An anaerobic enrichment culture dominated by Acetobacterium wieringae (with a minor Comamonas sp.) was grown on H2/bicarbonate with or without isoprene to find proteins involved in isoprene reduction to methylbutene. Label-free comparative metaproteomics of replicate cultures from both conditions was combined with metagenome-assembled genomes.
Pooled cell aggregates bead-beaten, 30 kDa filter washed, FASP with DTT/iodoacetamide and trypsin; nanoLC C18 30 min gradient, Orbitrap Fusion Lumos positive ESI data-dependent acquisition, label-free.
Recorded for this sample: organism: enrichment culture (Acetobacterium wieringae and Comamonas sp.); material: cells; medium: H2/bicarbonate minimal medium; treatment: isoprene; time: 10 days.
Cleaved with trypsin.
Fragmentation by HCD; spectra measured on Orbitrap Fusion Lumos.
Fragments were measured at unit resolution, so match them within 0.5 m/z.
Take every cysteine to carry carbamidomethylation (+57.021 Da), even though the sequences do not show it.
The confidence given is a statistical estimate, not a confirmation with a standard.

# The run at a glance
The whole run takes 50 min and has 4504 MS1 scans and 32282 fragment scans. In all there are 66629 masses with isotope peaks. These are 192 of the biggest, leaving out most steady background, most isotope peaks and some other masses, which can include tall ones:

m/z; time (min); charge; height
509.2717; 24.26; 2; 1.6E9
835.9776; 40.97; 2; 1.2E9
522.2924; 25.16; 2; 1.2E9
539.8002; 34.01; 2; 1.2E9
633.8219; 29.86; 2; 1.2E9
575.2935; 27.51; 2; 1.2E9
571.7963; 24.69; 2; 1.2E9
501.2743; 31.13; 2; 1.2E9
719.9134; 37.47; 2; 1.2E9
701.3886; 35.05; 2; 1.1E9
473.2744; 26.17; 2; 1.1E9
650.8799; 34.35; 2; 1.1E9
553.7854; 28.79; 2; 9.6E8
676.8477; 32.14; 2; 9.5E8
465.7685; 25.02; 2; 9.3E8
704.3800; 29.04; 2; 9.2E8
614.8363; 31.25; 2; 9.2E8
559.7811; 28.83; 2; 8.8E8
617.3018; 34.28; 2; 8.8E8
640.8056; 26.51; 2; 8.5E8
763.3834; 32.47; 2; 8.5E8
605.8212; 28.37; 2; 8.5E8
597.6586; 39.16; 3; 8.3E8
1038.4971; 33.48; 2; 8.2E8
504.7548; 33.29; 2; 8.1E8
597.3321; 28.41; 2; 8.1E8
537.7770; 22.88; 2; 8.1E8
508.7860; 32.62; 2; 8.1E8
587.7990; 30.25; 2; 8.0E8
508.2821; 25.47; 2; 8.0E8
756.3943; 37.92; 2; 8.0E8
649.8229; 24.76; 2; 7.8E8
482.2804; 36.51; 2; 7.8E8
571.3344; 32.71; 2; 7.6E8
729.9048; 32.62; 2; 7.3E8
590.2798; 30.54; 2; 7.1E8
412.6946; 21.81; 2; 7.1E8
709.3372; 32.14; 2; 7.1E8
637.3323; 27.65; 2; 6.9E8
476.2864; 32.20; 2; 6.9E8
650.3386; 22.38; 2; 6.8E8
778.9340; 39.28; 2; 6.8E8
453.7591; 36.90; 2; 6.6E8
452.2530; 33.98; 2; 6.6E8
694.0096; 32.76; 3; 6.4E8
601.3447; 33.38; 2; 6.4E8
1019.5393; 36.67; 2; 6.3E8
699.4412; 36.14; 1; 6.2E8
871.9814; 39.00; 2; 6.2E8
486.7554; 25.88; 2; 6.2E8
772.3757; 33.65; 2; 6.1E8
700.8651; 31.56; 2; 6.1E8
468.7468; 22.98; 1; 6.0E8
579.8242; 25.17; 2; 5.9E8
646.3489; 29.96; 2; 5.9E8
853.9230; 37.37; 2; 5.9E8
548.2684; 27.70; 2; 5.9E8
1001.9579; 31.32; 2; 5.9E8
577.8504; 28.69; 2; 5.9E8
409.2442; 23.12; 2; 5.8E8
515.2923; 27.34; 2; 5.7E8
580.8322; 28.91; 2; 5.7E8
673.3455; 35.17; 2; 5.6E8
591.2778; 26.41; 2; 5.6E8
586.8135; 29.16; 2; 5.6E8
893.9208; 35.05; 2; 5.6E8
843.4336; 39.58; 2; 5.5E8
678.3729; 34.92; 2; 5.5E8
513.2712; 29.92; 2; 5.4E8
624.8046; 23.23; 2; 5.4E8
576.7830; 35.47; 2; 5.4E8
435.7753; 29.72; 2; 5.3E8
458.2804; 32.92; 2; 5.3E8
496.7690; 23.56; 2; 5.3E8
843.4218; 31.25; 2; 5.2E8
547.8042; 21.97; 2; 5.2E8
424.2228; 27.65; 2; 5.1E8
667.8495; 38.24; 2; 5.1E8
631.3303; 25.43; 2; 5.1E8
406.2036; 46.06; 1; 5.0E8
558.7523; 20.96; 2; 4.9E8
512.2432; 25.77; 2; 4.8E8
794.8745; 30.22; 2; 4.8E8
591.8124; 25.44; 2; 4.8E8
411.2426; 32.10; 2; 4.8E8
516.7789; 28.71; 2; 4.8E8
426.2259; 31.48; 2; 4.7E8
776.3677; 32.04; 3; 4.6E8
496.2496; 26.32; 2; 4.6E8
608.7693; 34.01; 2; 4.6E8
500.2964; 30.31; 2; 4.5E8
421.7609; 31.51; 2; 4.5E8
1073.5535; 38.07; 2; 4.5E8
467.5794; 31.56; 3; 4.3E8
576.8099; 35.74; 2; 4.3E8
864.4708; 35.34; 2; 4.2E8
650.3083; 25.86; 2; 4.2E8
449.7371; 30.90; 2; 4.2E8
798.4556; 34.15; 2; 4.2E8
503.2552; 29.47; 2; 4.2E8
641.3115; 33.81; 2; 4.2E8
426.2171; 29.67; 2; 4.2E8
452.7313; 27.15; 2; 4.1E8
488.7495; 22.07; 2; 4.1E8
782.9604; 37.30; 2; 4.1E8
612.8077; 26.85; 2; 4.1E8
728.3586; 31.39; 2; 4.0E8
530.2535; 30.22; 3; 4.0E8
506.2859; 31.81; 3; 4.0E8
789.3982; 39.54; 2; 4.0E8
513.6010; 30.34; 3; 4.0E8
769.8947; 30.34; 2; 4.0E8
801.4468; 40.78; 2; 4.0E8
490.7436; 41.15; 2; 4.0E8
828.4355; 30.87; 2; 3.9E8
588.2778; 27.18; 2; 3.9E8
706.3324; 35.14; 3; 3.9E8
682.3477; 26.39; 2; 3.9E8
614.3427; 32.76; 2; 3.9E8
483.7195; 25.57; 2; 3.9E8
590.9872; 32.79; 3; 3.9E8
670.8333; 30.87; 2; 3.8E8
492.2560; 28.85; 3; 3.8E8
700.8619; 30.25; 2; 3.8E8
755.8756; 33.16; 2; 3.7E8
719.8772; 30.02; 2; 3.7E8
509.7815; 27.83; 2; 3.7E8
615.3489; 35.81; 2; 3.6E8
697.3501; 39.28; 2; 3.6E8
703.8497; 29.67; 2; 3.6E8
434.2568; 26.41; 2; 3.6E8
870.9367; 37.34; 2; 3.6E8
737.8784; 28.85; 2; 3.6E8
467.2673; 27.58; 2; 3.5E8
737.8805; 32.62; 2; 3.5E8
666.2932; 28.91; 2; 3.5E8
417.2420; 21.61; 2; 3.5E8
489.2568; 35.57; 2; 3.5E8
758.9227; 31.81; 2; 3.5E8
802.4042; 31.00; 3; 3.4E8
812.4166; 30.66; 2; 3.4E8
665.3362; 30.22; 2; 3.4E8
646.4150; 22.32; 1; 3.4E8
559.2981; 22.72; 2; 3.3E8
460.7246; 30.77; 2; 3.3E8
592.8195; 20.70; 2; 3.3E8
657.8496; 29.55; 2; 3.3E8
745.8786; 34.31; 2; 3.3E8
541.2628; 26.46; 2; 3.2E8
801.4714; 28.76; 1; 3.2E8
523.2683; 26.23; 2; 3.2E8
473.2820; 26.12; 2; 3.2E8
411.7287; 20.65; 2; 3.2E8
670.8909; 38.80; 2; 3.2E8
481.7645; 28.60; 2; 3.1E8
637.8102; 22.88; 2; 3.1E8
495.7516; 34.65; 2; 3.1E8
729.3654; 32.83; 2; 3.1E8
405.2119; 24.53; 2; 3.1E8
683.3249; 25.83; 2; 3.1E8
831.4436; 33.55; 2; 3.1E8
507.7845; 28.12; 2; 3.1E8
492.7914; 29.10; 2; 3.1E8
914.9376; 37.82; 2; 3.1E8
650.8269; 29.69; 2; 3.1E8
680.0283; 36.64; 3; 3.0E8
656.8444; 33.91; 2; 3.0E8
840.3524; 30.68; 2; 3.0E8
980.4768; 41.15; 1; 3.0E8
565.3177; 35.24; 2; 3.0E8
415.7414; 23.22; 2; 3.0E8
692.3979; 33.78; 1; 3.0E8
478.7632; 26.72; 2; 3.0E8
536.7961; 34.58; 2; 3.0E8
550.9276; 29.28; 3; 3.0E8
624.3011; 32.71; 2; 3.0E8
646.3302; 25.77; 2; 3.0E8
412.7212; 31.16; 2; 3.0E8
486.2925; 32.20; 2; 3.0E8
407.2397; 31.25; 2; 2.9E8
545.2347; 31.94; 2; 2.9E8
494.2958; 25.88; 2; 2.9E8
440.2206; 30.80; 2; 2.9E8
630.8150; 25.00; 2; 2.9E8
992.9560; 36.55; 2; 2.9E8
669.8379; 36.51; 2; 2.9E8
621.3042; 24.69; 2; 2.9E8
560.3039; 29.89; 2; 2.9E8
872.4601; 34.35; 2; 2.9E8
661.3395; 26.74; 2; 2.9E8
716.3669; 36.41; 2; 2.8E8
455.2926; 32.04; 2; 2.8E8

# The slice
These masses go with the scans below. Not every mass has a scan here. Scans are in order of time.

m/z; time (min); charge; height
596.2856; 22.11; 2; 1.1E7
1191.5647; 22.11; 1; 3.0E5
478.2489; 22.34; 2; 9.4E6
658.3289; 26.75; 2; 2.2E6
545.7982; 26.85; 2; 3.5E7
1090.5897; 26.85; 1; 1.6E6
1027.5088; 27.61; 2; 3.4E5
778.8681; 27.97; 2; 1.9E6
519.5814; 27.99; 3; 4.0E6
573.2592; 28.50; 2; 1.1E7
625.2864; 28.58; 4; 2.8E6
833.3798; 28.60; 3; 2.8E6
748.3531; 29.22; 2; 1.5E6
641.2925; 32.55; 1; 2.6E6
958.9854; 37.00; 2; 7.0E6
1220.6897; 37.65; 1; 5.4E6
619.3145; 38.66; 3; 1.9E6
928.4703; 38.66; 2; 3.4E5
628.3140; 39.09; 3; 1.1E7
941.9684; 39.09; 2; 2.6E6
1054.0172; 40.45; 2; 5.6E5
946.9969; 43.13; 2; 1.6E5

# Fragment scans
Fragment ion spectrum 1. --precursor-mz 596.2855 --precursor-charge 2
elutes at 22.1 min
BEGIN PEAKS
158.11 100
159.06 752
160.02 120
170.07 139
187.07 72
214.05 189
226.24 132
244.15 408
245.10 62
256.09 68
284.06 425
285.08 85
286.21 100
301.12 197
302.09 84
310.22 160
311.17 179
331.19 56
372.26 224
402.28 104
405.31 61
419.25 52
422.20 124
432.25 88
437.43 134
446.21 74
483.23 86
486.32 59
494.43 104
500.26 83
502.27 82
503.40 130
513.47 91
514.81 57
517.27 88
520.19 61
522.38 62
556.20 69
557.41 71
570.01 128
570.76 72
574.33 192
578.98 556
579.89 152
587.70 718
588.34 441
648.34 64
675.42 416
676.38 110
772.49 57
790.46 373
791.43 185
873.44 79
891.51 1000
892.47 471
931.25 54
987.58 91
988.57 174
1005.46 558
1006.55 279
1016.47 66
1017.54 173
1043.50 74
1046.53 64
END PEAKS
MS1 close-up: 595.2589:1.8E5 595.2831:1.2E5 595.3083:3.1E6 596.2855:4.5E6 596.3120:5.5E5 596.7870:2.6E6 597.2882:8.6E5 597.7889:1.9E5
Identified fragments:
y2+: 244.15
y3+: 372.26
y5+: 574.33
y6+: 675.42
y7+: 790.46
y8+: 891.51
y8++: 446.21
y9+: 1005.46
y9++: 503.40
b2+: 301.12
b3+: 402.28
b4+: 517.27
y2-H2O+: 226.24
y5-NH3+: 557.41
y7-H2O+: 772.49
y8-H2O+: 873.44
y9-H2O++: 494.43
b2-NH3+: 284.06
b4-NH3+: 500.26
b8-NH3+: 931.25
precursor-H2O++: 587.70
y6+ iso1: 676.38
y7+ iso1: 791.43
y8+ iso1: 892.47
y9+ iso1: 1006.55
Proposed peptide: WNTDTSDKPK (prob. 0.99)

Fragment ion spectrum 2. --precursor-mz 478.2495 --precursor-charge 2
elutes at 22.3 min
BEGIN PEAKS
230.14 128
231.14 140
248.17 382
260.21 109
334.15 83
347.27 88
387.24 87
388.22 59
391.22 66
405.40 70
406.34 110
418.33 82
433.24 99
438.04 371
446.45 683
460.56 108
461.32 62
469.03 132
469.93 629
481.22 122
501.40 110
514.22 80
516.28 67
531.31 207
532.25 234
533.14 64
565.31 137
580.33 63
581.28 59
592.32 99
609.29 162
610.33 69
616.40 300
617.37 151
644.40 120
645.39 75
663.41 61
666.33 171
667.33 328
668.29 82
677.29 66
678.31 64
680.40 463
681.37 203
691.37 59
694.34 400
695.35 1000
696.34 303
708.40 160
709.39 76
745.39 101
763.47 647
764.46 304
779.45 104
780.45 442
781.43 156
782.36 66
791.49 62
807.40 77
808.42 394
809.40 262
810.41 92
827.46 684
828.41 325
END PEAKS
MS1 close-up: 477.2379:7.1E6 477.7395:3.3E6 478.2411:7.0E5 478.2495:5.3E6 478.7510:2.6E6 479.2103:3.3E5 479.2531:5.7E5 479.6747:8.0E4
Identified fragments:
y3+: 347.27
y4+: 418.33
y5+: 565.31
y6+: 680.40
y7+: 827.46
b3+: 391.22
b5+: 609.29
b6+: 708.40
y2-H2O+: 230.14
y2-NH3+: 231.14
y6-NH3+: 663.41
b5-NH3+: 592.32
b6-NH3+: 691.37
b7-H2O+: 791.49
y2+ or a2+: 248.17
b5+ iso1: 610.33
y6+ iso1: 681.37
b6+ iso1: 709.39
y7+ iso1: 828.41
Proposed peptide: KFDM(+15.99)AVTK (prob. 0.99)

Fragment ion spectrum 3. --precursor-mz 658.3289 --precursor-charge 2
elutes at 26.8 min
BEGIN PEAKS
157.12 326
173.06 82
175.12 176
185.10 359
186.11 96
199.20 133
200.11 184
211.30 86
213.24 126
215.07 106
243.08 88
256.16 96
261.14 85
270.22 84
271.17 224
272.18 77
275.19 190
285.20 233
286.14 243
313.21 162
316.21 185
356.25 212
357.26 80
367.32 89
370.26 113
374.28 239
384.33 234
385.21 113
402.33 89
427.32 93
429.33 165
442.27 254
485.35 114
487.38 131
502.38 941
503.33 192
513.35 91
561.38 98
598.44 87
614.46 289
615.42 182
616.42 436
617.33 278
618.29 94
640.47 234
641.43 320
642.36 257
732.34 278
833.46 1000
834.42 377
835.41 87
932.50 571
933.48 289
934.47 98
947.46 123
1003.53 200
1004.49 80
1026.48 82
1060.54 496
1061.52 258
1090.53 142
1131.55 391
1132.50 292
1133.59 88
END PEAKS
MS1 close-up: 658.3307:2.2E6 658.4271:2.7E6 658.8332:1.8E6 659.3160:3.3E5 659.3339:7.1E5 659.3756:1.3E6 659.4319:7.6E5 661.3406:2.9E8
Identified fragments:
y1+: 175.12
y4+: 502.38
y5+: 617.33
y6+: 732.34
y7+: 833.46
y8+: 932.50
y9+: 1003.53
y10+: 1060.54
y11+: 1131.55
b2+: 185.10
b3+: 256.16
b4+: 313.21
b5+: 384.33
a4+: 285.20
a5+: 356.25
a2+ or y1-H2O+: 157.12
y4+ iso1: 503.33
y5+ iso1: 618.29
y7+ iso1: 834.42
y8+ iso1: 933.48
y9+ iso1: 1004.49
y10+ iso1: 1061.52
y11+ iso1: 1132.50
Proposed peptide: ALAGAVTDDPTER (prob. 0.99)

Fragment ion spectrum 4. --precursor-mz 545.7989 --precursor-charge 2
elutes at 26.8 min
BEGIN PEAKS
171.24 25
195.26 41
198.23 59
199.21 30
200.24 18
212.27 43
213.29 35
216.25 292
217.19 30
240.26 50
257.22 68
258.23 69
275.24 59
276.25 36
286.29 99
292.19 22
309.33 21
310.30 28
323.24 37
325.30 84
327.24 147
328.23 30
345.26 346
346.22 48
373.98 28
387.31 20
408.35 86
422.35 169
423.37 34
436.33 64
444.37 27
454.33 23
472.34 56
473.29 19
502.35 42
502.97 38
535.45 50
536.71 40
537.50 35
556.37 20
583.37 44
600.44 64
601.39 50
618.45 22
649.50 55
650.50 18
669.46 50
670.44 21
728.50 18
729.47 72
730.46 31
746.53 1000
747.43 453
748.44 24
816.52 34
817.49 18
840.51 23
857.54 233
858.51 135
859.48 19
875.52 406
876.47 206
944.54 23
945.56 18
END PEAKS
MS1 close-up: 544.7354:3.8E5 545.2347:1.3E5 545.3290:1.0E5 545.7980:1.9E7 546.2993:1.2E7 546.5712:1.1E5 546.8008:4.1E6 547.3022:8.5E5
Identified fragments:
y2+: 275.24
y3+: 422.35
y4+: 535.45
y5+: 649.50
y5++: 325.30
y6+: 746.53
y7+: 875.52
y8++: 502.35
b2+: 216.25
b3+: 345.26
b5+: 556.37
b6+: 669.46
b7+: 816.52
b8+: 944.54
y2-H2O+: 257.22
y2-NH3+: 258.23
y6-NH3+: 729.47
y7-H2O+: 857.54
b2-H2O+: 198.23
b3-H2O+: 327.24
y3+ iso1: 423.37
y5+ iso1: 650.50
b6+ iso1: 670.44
y6-NH3+ iso1: 730.46
y6+ iso1: 747.43
b7+ iso1: 817.49
y7+ iso1: 876.47
Proposed peptide: SKEPNIFQK (prob. 0.99)

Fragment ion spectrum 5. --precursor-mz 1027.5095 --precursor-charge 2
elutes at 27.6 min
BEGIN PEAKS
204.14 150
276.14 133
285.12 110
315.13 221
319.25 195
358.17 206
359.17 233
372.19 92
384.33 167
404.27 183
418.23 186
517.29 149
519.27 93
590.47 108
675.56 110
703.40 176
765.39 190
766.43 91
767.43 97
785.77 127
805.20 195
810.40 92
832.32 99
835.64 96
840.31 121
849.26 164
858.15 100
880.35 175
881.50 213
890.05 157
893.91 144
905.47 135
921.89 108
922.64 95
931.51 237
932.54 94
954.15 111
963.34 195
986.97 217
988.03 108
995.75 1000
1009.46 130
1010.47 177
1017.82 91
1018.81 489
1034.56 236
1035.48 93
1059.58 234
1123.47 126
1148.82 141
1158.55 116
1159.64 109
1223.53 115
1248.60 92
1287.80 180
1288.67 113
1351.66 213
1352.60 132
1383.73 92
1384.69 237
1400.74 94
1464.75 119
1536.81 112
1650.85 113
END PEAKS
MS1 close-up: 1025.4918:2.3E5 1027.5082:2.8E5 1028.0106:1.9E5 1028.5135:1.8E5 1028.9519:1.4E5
Identified fragments:
y2+: 204.14
y3+: 319.25
y4+: 418.23
y5+: 517.29
y7+: 765.39
y8+: 880.35
y10+: 1123.47
y12+: 1351.66
y13+: 1464.75
y15+: 1650.85
y16++: 890.05
y17++: 954.15
b2+: 276.14
b3+: 404.27
b4+: 519.27
b6+: 703.40
b7+: 832.32
b8+: 931.51
b9+: 1059.58
precursor-H2O++: 1018.81
y7+ iso1: 766.43
b8+ iso1: 932.54
y12+ iso1: 1352.60
Proposed peptide: FKQDAIEVKDDTM(+15.99)VVDGK (prob. 0.99)

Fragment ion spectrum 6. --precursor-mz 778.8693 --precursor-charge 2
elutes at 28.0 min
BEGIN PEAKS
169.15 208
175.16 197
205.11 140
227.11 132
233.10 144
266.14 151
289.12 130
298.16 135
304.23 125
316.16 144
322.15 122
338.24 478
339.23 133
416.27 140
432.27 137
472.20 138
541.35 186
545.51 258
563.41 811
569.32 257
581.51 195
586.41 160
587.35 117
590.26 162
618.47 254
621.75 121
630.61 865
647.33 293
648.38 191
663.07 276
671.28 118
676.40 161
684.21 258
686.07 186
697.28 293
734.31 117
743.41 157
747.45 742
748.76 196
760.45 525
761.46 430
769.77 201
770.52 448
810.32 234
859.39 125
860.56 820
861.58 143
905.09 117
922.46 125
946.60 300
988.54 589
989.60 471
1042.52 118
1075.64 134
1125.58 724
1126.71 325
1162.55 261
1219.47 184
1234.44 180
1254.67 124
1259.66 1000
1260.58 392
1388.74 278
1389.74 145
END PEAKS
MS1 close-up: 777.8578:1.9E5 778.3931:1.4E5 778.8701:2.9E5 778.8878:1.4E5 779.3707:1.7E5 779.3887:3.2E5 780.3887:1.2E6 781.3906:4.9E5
Identified fragments:
y1+: 175.16
y2+: 338.24
y4+: 590.26
y5+: 647.33
y6+: 760.45
y7+: 859.39
y8+: 946.60
y9+: 1075.64
y10+: 1162.55
y11+: 1259.66
y11++: 630.61
y12+: 1388.74
b2+: 169.15
b3+: 298.16
b12+: 1219.47
y6-NH3+ or y13++: 743.41
precursor-H2O++: 769.77
y11+ iso1: 1260.58
y12+ iso1: 1389.74
Proposed peptide: APEPSESVLGHDYR (prob. 0.99)

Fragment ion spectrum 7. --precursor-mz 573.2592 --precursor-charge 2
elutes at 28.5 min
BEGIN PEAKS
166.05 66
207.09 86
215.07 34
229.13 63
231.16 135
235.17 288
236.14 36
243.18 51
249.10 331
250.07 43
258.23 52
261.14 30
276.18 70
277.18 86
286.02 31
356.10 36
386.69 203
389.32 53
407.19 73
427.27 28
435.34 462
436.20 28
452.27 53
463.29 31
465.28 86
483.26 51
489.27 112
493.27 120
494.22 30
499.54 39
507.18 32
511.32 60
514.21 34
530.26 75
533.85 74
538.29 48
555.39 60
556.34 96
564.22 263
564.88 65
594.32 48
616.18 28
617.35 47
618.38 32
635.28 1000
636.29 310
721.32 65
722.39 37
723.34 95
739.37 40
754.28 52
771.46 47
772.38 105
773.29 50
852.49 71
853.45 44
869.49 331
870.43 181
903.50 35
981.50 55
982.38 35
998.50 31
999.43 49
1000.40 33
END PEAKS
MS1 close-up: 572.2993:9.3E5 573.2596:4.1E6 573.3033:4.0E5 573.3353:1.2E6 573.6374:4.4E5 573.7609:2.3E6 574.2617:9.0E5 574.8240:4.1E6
Identified fragments:
y2+: 276.18
y3+: 407.19
y4+: 538.29
y5+: 635.28
y6+: 772.38
y6++: 386.69
y7+: 869.49
y7++: 435.34
b2+: 277.18
b4+: 511.32
b6+: 739.37
b7+: 870.43
y2-H2O+: 258.23
y5-H2O+: 617.35
y6-H2O+: 754.28
y8-H2O+: 998.50
b3-H2O+: 356.10
b4-H2O+: 493.27
b6-H2O+: 721.32
b8-H2O+: 981.50
a2+: 249.10
a4+: 483.26
precursor-H2O++: 564.22
b4-H2O+ iso1: 494.22
y5+ iso1: 636.29
b6-H2O+ iso1: 722.39
y6+ iso1: 773.29
b8-H2O+ iso1: 982.38
Proposed peptide: EFPHPMMEK (prob. 0.99)

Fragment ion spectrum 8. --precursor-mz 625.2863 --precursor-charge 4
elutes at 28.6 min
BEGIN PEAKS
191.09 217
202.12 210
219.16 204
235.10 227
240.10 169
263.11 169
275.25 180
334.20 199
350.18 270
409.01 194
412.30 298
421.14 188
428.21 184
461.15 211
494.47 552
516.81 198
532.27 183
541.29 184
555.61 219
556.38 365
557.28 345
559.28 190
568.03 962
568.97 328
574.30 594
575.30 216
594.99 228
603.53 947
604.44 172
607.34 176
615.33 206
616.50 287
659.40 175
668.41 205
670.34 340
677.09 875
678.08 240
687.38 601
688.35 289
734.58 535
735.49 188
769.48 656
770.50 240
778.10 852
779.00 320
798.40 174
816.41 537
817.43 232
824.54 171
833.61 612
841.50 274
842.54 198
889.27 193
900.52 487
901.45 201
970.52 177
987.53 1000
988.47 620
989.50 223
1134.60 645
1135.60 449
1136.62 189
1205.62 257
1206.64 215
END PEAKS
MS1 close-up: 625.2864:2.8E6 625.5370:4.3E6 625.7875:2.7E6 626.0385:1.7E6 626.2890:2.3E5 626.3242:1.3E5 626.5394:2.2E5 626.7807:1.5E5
Identified fragments:
y2+: 275.25
y3+: 412.30
y4+: 541.29
y6+: 769.48
y7+: 900.52
y8+: 987.53
y8++: 494.47
y9+: 1134.60
y9++: 568.03
y10+: 1205.62
y10++: 603.53
y11++: 677.09
y12++: 734.58
y13++: 778.10
b2+: 202.12
b5+: 574.30
b6+: 687.38
b7+: 816.41
b7++: 409.01
b4-NH3+: 428.21
b6-NH3+: 670.34
b7-H2O+: 798.40
a6+: 659.40
y8-NH3+ or b17-H2O++: 970.52
b5+ iso1: 575.30
b6+ iso1: 688.35
y6+ iso1: 770.50
b7+ iso1: 817.43
y7+ iso1: 901.45
y8+ iso1: 988.47
y9+ iso1: 1135.60
y10+ iso1: 1206.64
Proposed peptide: SNDKEIEQSDFAFSMNNEHKK (prob. 0.99)

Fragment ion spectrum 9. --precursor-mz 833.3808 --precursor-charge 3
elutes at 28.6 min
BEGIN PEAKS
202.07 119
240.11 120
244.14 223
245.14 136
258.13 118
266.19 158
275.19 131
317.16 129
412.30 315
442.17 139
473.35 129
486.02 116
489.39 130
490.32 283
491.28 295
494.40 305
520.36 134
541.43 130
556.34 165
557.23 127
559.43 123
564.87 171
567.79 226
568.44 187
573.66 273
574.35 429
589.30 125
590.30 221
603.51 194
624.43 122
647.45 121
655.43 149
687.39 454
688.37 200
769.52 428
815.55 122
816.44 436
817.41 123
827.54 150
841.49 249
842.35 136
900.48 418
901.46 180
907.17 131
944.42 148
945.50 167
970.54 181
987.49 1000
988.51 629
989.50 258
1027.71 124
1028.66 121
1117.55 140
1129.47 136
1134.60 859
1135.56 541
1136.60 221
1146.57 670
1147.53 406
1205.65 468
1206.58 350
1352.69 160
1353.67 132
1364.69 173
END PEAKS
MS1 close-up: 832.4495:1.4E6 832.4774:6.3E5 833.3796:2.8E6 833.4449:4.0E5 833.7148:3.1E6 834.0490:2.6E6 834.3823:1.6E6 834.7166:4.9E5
Same neutral mass as scan 8, in a different charge state and at about the same time. Shared peaks include scan 8's y6+, y7+, y8+, y8++, y9+, y9++, y10+ and y10++.
Identified fragments:
y2+: 275.19
y3+: 412.30
y4+: 541.43
y5+: 655.43
y6+: 769.52
y7+: 900.48
y8+: 987.49
y8++: 494.40
y9+: 1134.60
y9++: 567.79
y10+: 1205.65
y10++: 603.51
y11+: 1352.69
y17++: 1027.71
b2+: 202.07
b3+: 317.16
b5+: 574.35
b6+: 687.39
b7+: 816.44
b8+: 944.42
b10+: 1146.57
b10++: 573.66
b11++: 647.45
b12+: 1364.69
y9-NH3+: 1117.55
b5-H2O+: 556.34
b10-H2O++: 564.87
y8-NH3+ or b17-H2O++: 970.54
precursor-H2O+++: 827.54
b6+ iso1: 688.37
b7+ iso1: 817.41
y7+ iso1: 901.46
y8+ iso1: 988.51
y9+ iso1: 1135.56
b10+ iso1: 1147.53
y10+ iso1: 1206.58
y11+ iso1: 1353.67
Proposed peptide: SNDKEIEQSDFAFSMNNEHKK (prob. 0.99)

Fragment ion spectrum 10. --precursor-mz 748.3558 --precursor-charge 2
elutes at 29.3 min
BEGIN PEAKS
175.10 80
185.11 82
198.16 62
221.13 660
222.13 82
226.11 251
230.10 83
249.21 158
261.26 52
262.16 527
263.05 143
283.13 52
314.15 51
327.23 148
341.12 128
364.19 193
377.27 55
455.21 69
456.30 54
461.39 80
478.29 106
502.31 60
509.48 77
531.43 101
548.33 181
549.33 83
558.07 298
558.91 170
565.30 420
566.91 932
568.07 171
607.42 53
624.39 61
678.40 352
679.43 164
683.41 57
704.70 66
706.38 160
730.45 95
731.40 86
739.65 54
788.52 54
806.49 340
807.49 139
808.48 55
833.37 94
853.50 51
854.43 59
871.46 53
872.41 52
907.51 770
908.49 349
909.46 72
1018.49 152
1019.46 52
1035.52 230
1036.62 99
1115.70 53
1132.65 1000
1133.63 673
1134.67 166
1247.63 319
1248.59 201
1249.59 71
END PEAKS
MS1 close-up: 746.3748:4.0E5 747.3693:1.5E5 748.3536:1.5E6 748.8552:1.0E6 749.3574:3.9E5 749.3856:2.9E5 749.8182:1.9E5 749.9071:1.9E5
Identified fragments:
y1+: 175.10
y2+: 262.16
y3+: 377.27
y4+: 478.29
y5+: 565.30
y6+: 678.40
y7+: 806.49
y8+: 907.51
y9+: 1035.52
y10+: 1132.65
y10++: 566.91
y11+: 1247.63
y11++: 624.39
b2+: 249.21
b3+: 364.19
b4+: 461.39
b9+: 1018.49
y5-NH3+: 548.33
y7-H2O+: 788.52
y9-H2O++: 509.48
y10-NH3+: 1115.70
a2+: 221.13
y5-NH3+ iso1: 549.33
y6+ iso1: 679.43
y7+ iso1: 807.49
y8+ iso1: 908.49
b9+ iso1: 1019.46
y9+ iso1: 1036.62
y10+ iso1: 1133.63
y11+ iso1: 1248.59
Proposed peptide: TFDPQTQLSTDSR (prob. 0.99)

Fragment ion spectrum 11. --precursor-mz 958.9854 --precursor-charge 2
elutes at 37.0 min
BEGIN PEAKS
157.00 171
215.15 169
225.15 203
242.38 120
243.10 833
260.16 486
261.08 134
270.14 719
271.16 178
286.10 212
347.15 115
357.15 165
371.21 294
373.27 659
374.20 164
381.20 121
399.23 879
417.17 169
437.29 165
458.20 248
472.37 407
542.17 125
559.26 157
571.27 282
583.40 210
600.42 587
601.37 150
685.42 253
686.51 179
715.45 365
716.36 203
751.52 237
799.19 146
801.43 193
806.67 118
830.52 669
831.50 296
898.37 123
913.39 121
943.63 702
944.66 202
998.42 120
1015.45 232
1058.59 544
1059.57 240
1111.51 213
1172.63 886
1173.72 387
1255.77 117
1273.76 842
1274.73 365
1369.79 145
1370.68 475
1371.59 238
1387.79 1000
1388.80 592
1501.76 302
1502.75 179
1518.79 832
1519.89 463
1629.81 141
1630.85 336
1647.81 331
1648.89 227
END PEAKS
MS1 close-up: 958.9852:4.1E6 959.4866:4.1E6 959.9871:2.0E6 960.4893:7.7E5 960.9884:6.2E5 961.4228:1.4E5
Identified fragments:
y2+: 260.16
y3+: 373.27
y4+: 472.37
y5+: 600.42
y6+: 715.45
y7+: 830.52
y8+: 943.63
y9+: 1058.59
y10+: 1172.63
y11+: 1273.76
y12+: 1387.79
y13+: 1518.79
y14+: 1647.81
b2+: 157.00
b3+: 270.14
b4+: 399.23
y5-NH3+: 583.40
y11-H2O+: 1255.77
y12-H2O+: 1369.79
y12-NH3+: 1370.68
y12-H2O++: 685.42
y13-NH3+: 1501.76
b4-H2O+: 381.20
a4+: 371.21
y14-H2O+ or a15+: 1629.81
y3+ iso1: 374.20
y5+ iso1: 601.37
y6+ iso1: 716.36
y7+ iso1: 831.50
y8+ iso1: 944.66
y9+ iso1: 1059.57
y10+ iso1: 1173.72
y11+ iso1: 1274.73
y12-NH3+ iso1: 1371.59
y12+ iso1: 1388.80
y13-NH3+ iso1: 1502.75
y13+ iso1: 1519.89
y14+ iso1: 1648.89
Proposed peptide: GVIEMNTNDLDDQVLLK (prob. 0.99)

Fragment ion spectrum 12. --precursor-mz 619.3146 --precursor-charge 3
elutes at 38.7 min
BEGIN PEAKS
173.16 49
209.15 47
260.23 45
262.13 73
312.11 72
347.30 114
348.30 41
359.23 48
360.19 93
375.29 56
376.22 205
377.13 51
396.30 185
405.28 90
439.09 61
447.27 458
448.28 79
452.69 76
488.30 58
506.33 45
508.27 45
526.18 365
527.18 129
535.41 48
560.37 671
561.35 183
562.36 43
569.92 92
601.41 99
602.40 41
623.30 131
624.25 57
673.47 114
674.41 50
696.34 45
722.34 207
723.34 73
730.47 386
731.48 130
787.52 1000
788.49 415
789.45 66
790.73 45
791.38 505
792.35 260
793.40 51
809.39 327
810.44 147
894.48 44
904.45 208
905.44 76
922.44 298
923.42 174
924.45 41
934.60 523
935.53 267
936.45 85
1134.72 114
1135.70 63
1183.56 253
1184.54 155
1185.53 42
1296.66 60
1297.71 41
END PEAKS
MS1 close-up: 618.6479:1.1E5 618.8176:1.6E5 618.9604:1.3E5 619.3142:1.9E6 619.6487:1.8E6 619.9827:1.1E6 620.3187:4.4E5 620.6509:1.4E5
Identified fragments:
y3+: 376.22
y4+: 447.27
y5+: 560.37
y6+: 673.47
y7+: 730.47
y8+: 787.52
y9+: 934.60
y11+: 1134.72
b2+: 209.15
b5+: 526.18
b6+: 623.30
b6++: 312.11
b7+: 722.34
b8+: 809.39
b8++: 405.28
b9+: 922.44
b10++: 535.41
b12+: 1183.56
b13+: 1296.66
y3-NH3+: 359.23
b5-H2O+: 508.27
b8-H2O+: 791.38
b9-H2O+: 904.45
b14-H2O++: 696.34
y3+ iso1: 377.13
y4+ iso1: 448.28
b5+ iso1: 527.18
y5+ iso1: 561.35
b6+ iso1: 624.25
y6+ iso1: 674.41
y7+ iso1: 731.48
y8+ iso1: 788.49
b8-H2O+ iso1: 792.35
b8+ iso1: 810.44
b9-H2O+ iso1: 905.44
b9+ iso1: 923.42
y9+ iso1: 935.53
y11+ iso1: 1135.70
b12+ iso1: 1184.54
b13+ iso1: 1297.71
Proposed peptide: AHDSDPVSIFGGIIASNR (prob. 0.99)

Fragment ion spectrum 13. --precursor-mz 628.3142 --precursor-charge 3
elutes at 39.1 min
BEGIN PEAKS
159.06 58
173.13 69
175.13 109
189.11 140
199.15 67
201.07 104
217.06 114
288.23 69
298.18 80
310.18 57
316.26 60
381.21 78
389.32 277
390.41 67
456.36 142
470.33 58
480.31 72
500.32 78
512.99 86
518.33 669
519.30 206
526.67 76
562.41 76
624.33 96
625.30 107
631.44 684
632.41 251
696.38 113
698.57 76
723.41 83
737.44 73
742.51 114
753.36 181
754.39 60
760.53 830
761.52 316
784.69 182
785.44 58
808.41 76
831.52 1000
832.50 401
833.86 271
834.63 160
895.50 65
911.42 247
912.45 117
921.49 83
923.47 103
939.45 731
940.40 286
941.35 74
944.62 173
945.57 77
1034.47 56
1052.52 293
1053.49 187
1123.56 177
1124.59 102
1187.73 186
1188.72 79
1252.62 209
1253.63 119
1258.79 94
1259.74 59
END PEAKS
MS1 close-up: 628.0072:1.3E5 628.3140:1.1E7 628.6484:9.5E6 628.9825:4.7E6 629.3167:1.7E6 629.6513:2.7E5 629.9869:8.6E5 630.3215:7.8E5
Identified fragments:
y1+: 175.13
y3+: 389.32
y4+: 518.33
y5+: 631.44
y6+: 760.53
y7+: 831.52
y8+: 944.62
y10+: 1187.73
y11+: 1258.79
y12++: 698.57
y14++: 784.69
y15++: 833.86
b2+: 217.06
b6+: 625.30
b7+: 696.38
b8+: 753.36
b9+: 939.45
b10+: 1052.52
b10++: 526.67
b11+: 1123.56
b11++: 562.41
b12+: 1252.62
y4-H2O+: 500.32
y6-H2O+: 742.51
b2-H2O+: 199.15
b3-H2O+: 298.18
b10-H2O+: 1034.47
a2+: 189.11
Imm-W: 159.06
y3+ iso1: 390.41
y4+ iso1: 519.30
y5+ iso1: 632.41
b8+ iso1: 754.39
y6+ iso1: 761.52
y7+ iso1: 832.50
b9+ iso1: 940.40
y8+ iso1: 945.57
b10+ iso1: 1053.49
b11+ iso1: 1124.59
y10+ iso1: 1188.72
b12+ iso1: 1253.63
y11+ iso1: 1259.74
Proposed peptide: DTVGDHAGWLAEIETIR (prob. 0.99)

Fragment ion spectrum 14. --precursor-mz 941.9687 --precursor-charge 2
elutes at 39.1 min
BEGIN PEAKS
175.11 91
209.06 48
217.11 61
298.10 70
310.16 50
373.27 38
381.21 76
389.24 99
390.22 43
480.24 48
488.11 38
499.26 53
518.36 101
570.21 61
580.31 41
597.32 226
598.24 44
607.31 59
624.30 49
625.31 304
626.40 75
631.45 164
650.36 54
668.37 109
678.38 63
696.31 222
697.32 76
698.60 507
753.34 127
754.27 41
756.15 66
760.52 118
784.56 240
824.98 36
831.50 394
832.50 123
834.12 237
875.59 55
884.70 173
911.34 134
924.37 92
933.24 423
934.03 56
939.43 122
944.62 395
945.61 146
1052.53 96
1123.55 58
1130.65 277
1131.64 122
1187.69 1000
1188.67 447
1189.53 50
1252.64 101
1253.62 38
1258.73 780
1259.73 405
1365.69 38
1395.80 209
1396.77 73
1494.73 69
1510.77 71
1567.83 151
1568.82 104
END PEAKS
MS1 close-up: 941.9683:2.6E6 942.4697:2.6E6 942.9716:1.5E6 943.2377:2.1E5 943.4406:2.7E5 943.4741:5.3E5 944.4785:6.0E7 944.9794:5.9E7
Same neutral mass as scan 13, at another charge and at about the same time. The peaks in common include that scan's y6+, y7+, y8+, y10+, y11+, y12++, y14++ and y15++.
Identified fragments:
y1+: 175.11
y3+: 389.24
y4+: 518.36
y5+: 631.45
y6+: 760.52
y7+: 831.50
y8+: 944.62
y9+: 1130.65
y10+: 1187.69
y11+: 1258.73
y12+: 1395.80
y12++: 698.60
y13+: 1510.77
y13++: 756.15
y14+: 1567.83
y14++: 784.56
y15++: 834.12
y16++: 884.70
b2+: 217.11
b4+: 373.27
b5+: 488.11
b6+: 625.31
b7+: 696.31
b8+: 753.34
b9+: 939.43
b10+: 1052.53
b11+: 1123.55
b12+: 1252.64
b13+: 1365.69
b14+: 1494.73
y15-H2O++: 824.98
y16-H2O++: 875.59
b3-H2O+: 298.10
b6-H2O+: 607.31
b7-H2O+: 678.38
a6+: 597.32
a7+: 668.37
precursor-H2O++: 933.24
b6+ iso1: 626.40
b7+ iso1: 697.32
b8+ iso1: 754.27
y7+ iso1: 832.50
y8+ iso1: 945.61
y9+ iso1: 1131.64
y10+ iso1: 1188.67
b12+ iso1: 1253.62
y11+ iso1: 1259.73
y12+ iso1: 1396.77
y14+ iso1: 1568.82
Proposed peptide: DTVGDHAGWLAEIETIR (prob. 0.99)

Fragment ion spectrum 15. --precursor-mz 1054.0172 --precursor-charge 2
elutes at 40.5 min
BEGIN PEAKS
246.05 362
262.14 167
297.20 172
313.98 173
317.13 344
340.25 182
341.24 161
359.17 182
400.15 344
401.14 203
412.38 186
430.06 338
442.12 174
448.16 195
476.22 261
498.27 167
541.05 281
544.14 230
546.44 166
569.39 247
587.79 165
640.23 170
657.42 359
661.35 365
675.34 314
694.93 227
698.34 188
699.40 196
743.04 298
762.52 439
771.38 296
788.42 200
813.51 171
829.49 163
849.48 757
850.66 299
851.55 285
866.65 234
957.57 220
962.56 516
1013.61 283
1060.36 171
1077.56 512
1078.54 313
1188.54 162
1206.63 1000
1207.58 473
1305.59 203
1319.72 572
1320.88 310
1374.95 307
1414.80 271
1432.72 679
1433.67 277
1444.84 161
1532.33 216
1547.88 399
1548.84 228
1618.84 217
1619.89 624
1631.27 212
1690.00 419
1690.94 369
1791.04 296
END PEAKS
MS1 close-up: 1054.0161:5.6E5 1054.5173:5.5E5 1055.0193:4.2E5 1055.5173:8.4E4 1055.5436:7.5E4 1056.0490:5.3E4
Identified fragments:
y4+: 476.22
y6+: 661.35
y7+: 762.52
y8+: 849.48
y9+: 962.56
y10+: 1077.56
y11+: 1206.63
y12+: 1319.72
y13+: 1432.72
y14+: 1547.88
y15+: 1618.84
y16+: 1690.00
y17+: 1791.04
b2+: 246.05
b3+: 317.13
b7+: 675.34
b8+: 788.42
y11-H2O+: 1188.54
y13-H2O+: 1414.80
b4-H2O+: 400.15
b8-NH3+: 771.38
y8+ iso1: 850.66
y10+ iso1: 1078.54
y11+ iso1: 1207.58
y12+ iso1: 1320.88
y13+ iso1: 1433.67
y14+ iso1: 1548.84
y16+ iso1: 1690.94
Proposed peptide: MNATAADLLEDISTGQISEK (prob. 0.99)

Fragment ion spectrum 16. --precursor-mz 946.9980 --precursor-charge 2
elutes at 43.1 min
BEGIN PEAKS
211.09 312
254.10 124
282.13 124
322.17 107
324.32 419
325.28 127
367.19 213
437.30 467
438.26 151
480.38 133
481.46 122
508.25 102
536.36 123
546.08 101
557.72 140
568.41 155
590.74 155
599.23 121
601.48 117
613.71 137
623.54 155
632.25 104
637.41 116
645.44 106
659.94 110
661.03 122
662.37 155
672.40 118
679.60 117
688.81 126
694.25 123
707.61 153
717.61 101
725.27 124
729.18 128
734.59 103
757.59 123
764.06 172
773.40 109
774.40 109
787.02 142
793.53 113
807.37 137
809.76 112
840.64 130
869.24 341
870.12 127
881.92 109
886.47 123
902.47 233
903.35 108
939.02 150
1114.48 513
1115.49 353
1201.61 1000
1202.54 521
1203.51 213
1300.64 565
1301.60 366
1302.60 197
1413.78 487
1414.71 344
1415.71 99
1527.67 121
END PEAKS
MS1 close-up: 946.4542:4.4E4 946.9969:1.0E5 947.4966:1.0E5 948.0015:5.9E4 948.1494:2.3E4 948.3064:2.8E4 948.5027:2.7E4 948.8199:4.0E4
Identified fragments:
y2+: 322.17
y4+: 508.25
y6+: 773.40
y7+: 902.47
y9+: 1114.48
y9++: 557.72
y10+: 1201.61
y10++: 601.48
y11+: 1300.64
y12+: 1413.78
y12++: 707.61
y13++: 764.06
y15++: 869.24
b2+: 254.10
b3+: 367.19
b4+: 480.38
y7+ iso1: 903.35
y9+ iso1: 1115.49
y10+ iso1: 1202.54
y11+ iso1: 1301.60
y12+ iso1: 1414.71
Proposed peptide: (+43.01)-IPLILVSPDEHQGEFR (prob. 0.75) or something else (prob. 0.25)

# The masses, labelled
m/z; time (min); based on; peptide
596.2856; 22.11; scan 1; WNTDTSDKPK
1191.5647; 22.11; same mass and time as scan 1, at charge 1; WNTDTSDKPK
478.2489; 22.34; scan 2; KFDM(+15.99)AVTK
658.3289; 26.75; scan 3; ALAGAVTDDPTER
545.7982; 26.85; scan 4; SKEPNIFQK
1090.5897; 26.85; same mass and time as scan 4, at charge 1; SKEPNIFQK
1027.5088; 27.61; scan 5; FKQDAIEVKDDTM(+15.99)VVDGK
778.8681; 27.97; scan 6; APEPSESVLGHDYR
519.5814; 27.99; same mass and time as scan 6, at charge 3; APEPSESVLGHDYR
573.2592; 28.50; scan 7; EFPHPMMEK
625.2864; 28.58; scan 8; SNDKEIEQSDFAFSMNNEHKK
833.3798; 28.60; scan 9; SNDKEIEQSDFAFSMNNEHKK
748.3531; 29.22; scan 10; TFDPQTQLSTDSR
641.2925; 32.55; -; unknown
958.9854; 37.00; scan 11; GVIEMNTNDLDDQVLLK
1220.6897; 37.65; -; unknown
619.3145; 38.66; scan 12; AHDSDPVSIFGGIIASNR
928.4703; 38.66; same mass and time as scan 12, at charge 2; AHDSDPVSIFGGIIASNR
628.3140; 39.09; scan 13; DTVGDHAGWLAEIETIR
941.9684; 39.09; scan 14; DTVGDHAGWLAEIETIR
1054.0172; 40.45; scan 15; MNATAADLLEDISTGQISEK
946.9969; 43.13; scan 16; (+43.01)-IPLILVSPDEHQGEFR (uncertain)